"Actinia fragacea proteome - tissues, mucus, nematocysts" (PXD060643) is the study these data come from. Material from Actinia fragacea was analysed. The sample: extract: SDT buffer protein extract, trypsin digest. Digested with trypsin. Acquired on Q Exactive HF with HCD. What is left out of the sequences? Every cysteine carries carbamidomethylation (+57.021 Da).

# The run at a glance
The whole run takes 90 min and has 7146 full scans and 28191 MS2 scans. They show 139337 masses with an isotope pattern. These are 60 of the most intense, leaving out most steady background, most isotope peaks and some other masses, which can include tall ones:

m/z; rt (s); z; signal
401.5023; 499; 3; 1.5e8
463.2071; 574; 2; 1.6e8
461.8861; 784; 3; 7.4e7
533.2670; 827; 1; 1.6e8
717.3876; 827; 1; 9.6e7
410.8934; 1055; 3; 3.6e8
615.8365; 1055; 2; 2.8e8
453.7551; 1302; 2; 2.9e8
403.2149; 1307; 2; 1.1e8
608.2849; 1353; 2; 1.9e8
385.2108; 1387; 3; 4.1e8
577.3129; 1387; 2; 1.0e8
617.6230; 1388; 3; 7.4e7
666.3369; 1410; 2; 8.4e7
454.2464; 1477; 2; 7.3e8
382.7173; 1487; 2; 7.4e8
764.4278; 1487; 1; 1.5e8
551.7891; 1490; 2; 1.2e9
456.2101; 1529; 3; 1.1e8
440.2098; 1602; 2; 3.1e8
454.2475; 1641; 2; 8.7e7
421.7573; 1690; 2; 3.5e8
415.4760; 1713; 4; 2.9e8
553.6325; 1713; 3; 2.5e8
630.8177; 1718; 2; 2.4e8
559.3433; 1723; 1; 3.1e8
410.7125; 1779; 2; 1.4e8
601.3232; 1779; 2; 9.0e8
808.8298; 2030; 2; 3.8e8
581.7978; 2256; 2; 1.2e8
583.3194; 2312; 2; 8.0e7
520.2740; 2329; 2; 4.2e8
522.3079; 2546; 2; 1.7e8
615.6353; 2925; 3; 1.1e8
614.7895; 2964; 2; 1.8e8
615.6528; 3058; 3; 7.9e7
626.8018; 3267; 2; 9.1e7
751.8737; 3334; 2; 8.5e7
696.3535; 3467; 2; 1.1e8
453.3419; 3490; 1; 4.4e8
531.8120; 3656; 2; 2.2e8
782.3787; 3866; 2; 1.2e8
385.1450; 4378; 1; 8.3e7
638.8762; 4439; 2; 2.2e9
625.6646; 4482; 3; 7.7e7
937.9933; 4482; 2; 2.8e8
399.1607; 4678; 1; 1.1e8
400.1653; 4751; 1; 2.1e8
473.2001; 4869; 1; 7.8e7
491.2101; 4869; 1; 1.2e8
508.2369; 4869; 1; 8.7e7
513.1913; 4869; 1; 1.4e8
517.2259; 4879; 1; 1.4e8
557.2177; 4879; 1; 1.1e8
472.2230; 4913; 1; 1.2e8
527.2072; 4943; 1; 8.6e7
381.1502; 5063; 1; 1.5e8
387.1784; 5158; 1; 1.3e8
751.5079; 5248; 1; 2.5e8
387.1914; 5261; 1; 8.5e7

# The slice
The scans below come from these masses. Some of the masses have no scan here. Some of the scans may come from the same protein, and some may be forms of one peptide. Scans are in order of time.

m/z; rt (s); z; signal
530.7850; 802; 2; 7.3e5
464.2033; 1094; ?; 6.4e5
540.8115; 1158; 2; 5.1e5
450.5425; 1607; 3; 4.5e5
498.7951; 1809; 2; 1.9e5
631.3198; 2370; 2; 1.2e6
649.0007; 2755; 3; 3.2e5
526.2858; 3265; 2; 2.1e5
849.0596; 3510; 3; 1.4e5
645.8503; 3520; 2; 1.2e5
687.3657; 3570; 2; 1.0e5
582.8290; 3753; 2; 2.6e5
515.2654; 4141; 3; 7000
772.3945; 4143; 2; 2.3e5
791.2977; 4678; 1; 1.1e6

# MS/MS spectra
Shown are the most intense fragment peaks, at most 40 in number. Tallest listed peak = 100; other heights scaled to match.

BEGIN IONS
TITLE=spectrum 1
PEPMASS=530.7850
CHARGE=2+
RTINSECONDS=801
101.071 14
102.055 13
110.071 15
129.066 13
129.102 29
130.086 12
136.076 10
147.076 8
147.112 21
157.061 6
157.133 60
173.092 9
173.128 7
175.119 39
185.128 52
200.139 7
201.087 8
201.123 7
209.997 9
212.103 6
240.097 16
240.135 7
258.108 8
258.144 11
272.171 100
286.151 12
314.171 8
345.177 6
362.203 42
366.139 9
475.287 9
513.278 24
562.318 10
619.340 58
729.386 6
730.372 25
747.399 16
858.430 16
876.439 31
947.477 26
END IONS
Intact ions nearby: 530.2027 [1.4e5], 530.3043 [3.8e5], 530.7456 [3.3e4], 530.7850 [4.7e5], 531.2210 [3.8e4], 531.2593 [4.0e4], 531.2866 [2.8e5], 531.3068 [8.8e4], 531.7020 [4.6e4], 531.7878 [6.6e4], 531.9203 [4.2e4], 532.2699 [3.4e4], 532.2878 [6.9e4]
Explained peaks: y1 at 147.112, y3 at 362.203, y4 at 475.287, y5 at 562.318, y6 at 619.340, y7 at 747.399, y8 at 876.439, y9 at 947.477, b2 at 185.128, b3 at 314.171, y1-H2O at 129.102, y1-NH3 at 130.086, y2-NH3 at 258.144, y3-NH3 at 345.177, y7-H2O at 729.386, y7-NH3 at 730.372, y8-H2O at 858.430, a2 at 157.133, int AE-CO at 173.092, int SI-CO at 173.128, int AE at 201.087, int SI at 201.123, int EQ-H2O at 240.097, int EQ at 258.108, immonium Q at 101.071, immonium E at 102.055
Ranked matches:
1. LAEQGSISQK (0.99)

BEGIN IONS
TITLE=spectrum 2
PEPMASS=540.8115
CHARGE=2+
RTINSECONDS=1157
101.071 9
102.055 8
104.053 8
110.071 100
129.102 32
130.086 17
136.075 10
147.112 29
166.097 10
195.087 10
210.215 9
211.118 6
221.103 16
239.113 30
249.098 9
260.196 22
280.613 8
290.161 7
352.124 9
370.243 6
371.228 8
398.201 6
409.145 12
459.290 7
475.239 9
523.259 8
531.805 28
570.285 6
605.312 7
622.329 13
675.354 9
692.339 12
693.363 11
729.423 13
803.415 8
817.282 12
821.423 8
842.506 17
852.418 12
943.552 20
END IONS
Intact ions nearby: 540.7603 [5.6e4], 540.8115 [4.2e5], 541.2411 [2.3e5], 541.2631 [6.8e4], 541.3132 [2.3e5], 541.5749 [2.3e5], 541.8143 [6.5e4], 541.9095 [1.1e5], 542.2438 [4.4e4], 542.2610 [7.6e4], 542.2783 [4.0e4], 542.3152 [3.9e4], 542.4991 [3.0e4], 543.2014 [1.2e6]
Explained peaks: y1 at 147.112, y2 at 260.196, y4 at 459.290, y7 at 729.423, y8 at 842.506, y9 at 943.552, b2 at 239.113, b5 at 523.259, b6 at 622.329, b7 at 693.363, b8 at 821.423, y1-H2O at 129.102, y1-NH3 at 130.086, y3-H2O at 370.243, y3-NH3 at 371.228, b2-H2O at 221.103, b7-H2O at 675.354, b8-H2O at 803.415, a2 at 211.118, precursor-H2O(2+) at 531.805, immonium Q at 101.071, immonium H at 110.071
Ranked matches:
1. HTLGNVAQLK (0.99)

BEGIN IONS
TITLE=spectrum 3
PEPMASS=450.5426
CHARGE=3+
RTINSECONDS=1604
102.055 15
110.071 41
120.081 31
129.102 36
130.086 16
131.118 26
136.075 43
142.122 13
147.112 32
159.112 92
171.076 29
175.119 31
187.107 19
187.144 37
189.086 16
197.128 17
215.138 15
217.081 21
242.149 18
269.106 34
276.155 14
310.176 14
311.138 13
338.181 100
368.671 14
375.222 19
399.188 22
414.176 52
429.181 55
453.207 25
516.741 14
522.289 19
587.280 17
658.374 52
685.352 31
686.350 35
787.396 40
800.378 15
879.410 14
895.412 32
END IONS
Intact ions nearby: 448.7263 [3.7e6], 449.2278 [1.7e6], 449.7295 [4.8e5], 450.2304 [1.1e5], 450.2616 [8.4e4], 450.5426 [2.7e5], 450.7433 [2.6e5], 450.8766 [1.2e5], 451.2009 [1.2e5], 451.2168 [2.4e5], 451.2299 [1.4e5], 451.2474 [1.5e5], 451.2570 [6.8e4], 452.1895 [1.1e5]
Explained peaks: y1 at 175.119, y2 at 338.181, y3 at 453.207, y7 at 895.412, y8(2+) at 516.741, b2 at 187.107, a2 at 159.112, immonium E at 102.055, immonium H at 110.071, immonium Y at 136.075
Ranked matches:
1. SVMHEEALDYR (0.99)

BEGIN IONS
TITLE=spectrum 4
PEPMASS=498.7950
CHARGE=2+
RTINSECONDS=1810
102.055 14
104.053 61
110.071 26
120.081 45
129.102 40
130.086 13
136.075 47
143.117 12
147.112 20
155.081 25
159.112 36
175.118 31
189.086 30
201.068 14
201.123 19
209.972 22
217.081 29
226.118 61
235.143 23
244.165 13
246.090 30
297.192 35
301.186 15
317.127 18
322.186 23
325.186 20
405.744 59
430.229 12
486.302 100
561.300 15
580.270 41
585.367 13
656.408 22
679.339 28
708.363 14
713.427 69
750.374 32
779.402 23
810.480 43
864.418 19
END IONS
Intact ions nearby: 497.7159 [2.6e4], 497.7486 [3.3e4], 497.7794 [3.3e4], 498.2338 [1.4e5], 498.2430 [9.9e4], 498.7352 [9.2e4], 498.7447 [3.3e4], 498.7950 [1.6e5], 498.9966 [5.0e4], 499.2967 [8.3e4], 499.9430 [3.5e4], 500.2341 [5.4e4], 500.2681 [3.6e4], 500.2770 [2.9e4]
Explained peaks: y1 at 175.118, y4 at 486.302, y5 at 585.367, y6 at 656.408, y7 at 713.427, y8 at 810.480, y8(2+) at 405.744, a2 at 159.112, int PGA at 226.118, int VPGA at 325.186
Ranked matches:
1. SVPGAVPLTR (0.98)
Another precursor seems to contribute: MNAVEEFR, charge 2, m/z 498.23; its peaks: b2 at 246.090, b3 at 317.127, y2 at 322.186, y4 at 580.270, y5 at 679.339, y6 at 750.374, y7 at 864.418

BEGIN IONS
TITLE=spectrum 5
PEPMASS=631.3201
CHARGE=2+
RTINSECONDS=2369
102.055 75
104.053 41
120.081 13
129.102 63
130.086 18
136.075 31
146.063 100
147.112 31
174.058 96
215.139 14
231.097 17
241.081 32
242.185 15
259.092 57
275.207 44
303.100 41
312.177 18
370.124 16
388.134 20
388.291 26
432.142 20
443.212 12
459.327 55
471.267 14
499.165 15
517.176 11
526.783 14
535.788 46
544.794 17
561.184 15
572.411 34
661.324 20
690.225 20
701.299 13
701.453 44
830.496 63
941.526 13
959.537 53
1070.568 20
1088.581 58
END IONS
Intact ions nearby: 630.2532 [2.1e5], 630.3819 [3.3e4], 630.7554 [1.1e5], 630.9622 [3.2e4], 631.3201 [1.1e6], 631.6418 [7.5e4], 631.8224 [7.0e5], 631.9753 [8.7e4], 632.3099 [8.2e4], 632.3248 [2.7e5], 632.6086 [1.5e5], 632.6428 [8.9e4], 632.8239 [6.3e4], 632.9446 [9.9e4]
Explained peaks: y1 at 147.112, y2 at 275.207, y3 at 388.291, y4 at 459.327, y5 at 572.411, y6 at 701.453, y7 at 830.496, y8 at 959.537, y9 at 1088.581, y9(2+) at 544.794, b1 at 174.058, b2 at 303.100, b3 at 432.142, b4 at 561.184, b5 at 690.225, y1-H2O at 129.102, y1-NH3 at 130.086, y8-H2O at 941.526, y8-H2O(2+) at 471.267, y9-H2O at 1070.568, y9-H2O(2+) at 535.788, a1 at 146.063, int EE-CO at 231.097, int EE-H2O at 241.081, int LK at 242.185, int EE at 259.092, int EEE-H2O at 370.124, int EEE at 388.134, int EEIA at 443.212, int EEEE at 517.176, immonium E at 102.055, immonium M at 104.053
Ranked matches:
1. [Acetyl]-MEEEEIALKK (0.99)

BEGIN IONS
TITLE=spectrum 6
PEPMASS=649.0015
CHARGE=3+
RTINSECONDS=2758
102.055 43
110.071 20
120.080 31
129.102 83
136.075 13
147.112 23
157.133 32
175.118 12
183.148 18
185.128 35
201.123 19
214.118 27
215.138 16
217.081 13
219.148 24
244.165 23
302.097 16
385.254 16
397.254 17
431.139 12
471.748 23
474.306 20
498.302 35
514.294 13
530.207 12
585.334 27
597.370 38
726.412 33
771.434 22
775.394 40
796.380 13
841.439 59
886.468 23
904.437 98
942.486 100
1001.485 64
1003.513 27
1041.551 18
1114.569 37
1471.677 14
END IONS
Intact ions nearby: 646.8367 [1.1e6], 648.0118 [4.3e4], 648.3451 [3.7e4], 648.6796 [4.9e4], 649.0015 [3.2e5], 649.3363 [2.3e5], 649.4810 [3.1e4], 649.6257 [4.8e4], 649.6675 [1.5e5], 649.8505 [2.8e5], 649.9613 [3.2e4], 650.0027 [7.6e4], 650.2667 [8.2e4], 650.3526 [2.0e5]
Explained peaks: y1 at 147.112, y3 at 397.254, y7 at 942.486, y7(2+) at 471.748, b2 at 185.128, b9 at 1001.485, y1-H2O at 129.102, y6-H2O at 796.380, a2 at 157.133, immonium E at 102.055, immonium H at 110.071
Ranked matches:
1. LAIESEDSRKQCEHLK selected as M+2 (0.20)
2. PRKGSEQSSESVSPAIER selected as M+1 (0.15)

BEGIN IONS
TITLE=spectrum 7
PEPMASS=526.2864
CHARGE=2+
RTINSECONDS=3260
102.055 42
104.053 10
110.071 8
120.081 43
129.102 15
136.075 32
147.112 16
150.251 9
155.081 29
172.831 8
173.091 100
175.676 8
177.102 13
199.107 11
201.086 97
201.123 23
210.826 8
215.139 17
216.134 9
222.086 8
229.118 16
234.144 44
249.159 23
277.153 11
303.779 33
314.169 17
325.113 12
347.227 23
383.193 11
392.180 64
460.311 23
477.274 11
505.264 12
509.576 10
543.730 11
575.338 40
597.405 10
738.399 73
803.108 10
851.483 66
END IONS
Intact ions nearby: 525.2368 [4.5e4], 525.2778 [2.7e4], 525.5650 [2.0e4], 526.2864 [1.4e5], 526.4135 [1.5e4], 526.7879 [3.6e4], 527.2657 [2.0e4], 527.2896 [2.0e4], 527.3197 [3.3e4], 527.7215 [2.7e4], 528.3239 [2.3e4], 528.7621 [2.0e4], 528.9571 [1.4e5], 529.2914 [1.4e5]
Explained peaks: y1 at 147.112, y2 at 234.144, y3 at 347.227, y4 at 460.311, y5 at 575.338, y6 at 738.399, y7 at 851.483, b2 at 201.086, b3 at 314.169, y1-H2O at 129.102, y2-H2O at 216.134, a2 at 173.091, int LS at 201.123, int DL at 229.118, int LY-CO at 249.159, int LY at 277.153, int LYD at 392.180, int LYDL at 505.264, immonium E at 102.055, immonium Y at 136.075
Ranked matches:
1. AELYDLLSK (0.99)

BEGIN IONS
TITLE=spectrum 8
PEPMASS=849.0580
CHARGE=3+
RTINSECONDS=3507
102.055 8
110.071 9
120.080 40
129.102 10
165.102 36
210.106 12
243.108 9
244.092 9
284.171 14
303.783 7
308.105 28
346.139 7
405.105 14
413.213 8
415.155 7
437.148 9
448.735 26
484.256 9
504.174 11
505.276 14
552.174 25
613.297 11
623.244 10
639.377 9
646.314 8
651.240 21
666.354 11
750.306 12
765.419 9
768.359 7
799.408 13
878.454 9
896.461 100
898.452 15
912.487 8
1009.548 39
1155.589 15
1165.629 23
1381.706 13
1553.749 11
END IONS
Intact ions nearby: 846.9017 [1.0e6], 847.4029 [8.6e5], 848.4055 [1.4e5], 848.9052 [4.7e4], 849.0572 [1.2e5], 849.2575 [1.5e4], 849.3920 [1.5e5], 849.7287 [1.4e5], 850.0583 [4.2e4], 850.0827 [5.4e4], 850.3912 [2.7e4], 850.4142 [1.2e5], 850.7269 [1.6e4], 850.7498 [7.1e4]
Explained peaks: nothing assigned
Ranked matches: not identified

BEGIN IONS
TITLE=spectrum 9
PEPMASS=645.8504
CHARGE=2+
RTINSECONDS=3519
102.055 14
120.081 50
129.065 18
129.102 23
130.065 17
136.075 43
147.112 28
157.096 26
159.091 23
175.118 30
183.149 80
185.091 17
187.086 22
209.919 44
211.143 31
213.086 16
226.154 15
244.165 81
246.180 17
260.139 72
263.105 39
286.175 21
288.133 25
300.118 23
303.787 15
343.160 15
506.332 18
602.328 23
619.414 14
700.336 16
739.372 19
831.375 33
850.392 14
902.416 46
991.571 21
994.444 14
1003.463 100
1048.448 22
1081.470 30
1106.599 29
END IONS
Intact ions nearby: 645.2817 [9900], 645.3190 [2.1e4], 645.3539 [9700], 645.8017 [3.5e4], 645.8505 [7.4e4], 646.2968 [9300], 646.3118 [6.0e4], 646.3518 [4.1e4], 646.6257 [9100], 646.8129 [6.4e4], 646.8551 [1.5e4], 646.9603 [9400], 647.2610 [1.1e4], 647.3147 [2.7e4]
Explained peaks: y1 at 147.112, y2 at 246.180, y4 at 506.332, y5 at 619.414, y9 at 991.571, y10 at 1106.599, y11(2+) at 602.328, b2 at 185.091, b3 at 300.118, y1-H2O at 129.102, a2 at 157.096, immonium F at 120.081
Ranked matches:
1. SPDADSVILFVK (0.99)

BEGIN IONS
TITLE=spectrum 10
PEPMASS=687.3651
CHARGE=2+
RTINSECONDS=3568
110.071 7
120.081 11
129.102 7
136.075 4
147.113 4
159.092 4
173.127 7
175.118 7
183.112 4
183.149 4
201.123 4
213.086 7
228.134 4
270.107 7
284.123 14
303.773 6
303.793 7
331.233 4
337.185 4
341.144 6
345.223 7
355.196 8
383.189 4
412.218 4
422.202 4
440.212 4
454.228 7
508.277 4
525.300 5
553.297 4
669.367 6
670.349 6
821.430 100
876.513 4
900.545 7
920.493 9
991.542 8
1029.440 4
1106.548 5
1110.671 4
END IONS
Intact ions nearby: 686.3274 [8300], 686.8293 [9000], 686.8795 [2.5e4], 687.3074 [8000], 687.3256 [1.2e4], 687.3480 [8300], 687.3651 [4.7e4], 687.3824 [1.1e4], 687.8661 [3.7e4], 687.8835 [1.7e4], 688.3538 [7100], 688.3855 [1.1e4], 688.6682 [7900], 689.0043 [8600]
Explained peaks: y1 at 175.118, y7 at 821.430, y8 at 920.493, y9 at 991.542, y10 at 1106.548, b4 at 383.189, b5 at 454.228, b6 at 553.297, a4 at 355.196, a6 at 525.300, int TV-CO at 173.127, int TV-H2O at 183.112, int TV at 201.123, int PD at 213.086, int GPD at 270.107, int PDA at 284.123, int GPDA at 341.144, immonium F at 120.081
Ranked matches:
1. LGPDAVPMTVFAR (0.90)

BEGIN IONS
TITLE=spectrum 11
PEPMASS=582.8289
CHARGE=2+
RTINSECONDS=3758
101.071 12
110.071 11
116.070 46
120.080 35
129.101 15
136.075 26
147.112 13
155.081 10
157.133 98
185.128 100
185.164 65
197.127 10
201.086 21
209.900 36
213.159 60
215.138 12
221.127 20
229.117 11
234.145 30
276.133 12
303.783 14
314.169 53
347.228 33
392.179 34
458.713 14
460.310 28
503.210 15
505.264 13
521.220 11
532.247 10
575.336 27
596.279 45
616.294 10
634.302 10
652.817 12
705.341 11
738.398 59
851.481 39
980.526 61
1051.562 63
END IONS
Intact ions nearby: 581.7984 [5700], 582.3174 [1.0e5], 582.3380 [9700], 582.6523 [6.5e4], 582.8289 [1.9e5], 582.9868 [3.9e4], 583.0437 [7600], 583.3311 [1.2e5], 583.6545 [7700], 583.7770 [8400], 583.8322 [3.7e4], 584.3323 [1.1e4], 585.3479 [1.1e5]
Compared with scan 7, this peptide measures about 113.09 Da heavier. The peaks in common include that scan's y1, y2, y3, y4, y5, y6 and y7. Moved by the same mass: scan 7's b2 to 314.169 (b3 here).
Explained peaks: y1 at 147.112, y2 at 234.145, y3 at 347.228, y4 at 460.310, y5 at 575.336, y6 at 738.398, y7 at 851.481, y8 at 980.526, y9 at 1051.562, b2 at 185.128, b3 at 314.169, b6 at 705.341, y1-H2O at 129.101, a2 at 157.133, int AE at 201.086, int DL at 229.117, int LYD at 392.179, int LYDL at 505.264, int ELYD at 521.220, immonium Y at 136.075
Ranked matches:
1. IAELYDLLSK (0.99)

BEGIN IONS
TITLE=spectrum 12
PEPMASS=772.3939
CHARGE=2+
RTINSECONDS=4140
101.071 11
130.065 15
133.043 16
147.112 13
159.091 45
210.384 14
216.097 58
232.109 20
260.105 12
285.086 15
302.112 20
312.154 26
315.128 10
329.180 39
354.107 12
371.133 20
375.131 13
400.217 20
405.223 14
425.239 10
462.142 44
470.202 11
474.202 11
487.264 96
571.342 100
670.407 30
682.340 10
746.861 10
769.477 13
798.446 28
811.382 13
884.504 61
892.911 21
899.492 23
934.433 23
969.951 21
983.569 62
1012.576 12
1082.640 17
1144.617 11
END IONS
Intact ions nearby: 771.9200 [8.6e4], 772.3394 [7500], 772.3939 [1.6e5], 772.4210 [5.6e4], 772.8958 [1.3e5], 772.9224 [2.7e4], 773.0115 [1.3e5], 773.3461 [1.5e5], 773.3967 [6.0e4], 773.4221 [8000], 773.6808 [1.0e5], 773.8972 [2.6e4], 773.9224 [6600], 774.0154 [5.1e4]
Explained peaks: y1 at 147.112, y5 at 571.342, y6 at 670.407, y7 at 769.477, y8 at 884.504, y9 at 983.569, y10 at 1082.640, b2 at 302.112, b3 at 462.142, int VPD at 312.154, int DCV at 375.131, int PDVI at 425.239, int DCVV at 474.202, immonium C(cam) at 133.043, immonium W at 159.091
Ranked matches:
1. WDCVVDVVPDVIK (0.99)

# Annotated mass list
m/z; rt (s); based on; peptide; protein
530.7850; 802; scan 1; LAEQGSISQK; Golgi apparatus protein 1-like isoform X1 (A0A6P8HIS0)
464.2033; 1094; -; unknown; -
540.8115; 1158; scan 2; HTLGNVAQLK; Microtubule-associated protein 1B-like (A0A6P8IAZ9)
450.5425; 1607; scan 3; SVMHEEALDYR; Golgi apparatus protein 1-like isoform X1 (A0A6P8HIS0)
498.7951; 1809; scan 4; SVPGAVPLTR; Microtubule-associated protein 1B-like (A0A6P8IAZ9)
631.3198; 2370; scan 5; [Acetyl]-MEEEEIALKK; Microtubule-associated protein 1B-like (A0A6P8IAZ9)
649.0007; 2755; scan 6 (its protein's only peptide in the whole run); LAIESEDSRKQCEHLK selected as M+2 (only a guess); Nucleoprotein TPR-like (A0A6P8HFI8), if the peptide is right (rests on one peptide)
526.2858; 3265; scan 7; AELYDLLSK; Dynactin subunit 2-B-like (A0A6P8IH23)
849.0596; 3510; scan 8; unknown; -
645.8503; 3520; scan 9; SPDADSVILFVK; Translocon-associated protein subunit alpha (A0A6P8IVP0)
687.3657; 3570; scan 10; LGPDAVPMTVFAR; Uroporphyrinogen decarboxylase (A0A6P8HPR4)
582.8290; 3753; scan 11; IAELYDLLSK; Dynactin subunit 2-B-like (A0A6P8IH23)
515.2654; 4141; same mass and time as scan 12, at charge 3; WDCVVDVVPDVIK; Dynactin subunit 2-B-like (A0A6P8IH23)
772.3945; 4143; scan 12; WDCVVDVVPDVIK; Dynactin subunit 2-B-like (A0A6P8IH23)
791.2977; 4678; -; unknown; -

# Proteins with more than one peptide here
- Scans 1 and 3: 2 peptides of Golgi apparatus protein 1-like isoform X1 (LOC116292546, A0A6P8HIS0, Actinia tenebrosa). These scans cover residues 448-457 and 956-966 of its 1141 residues.
- Scans 2, 4 and 5: 3 peptides of Microtubule-associated protein 1B-like (LOC116297751, A0A6P8IAZ9, Actinia tenebrosa). These scans cover residues 1-10, 205-214 and 439-448 of its 908 residues.
- Scans 7, 11 and 12: 3 peptides of Dynactin subunit 2-B-like (LOC116301145, A0A6P8IH23, Actinia tenebrosa). These scans cover residues 308-330 of its 405 residues.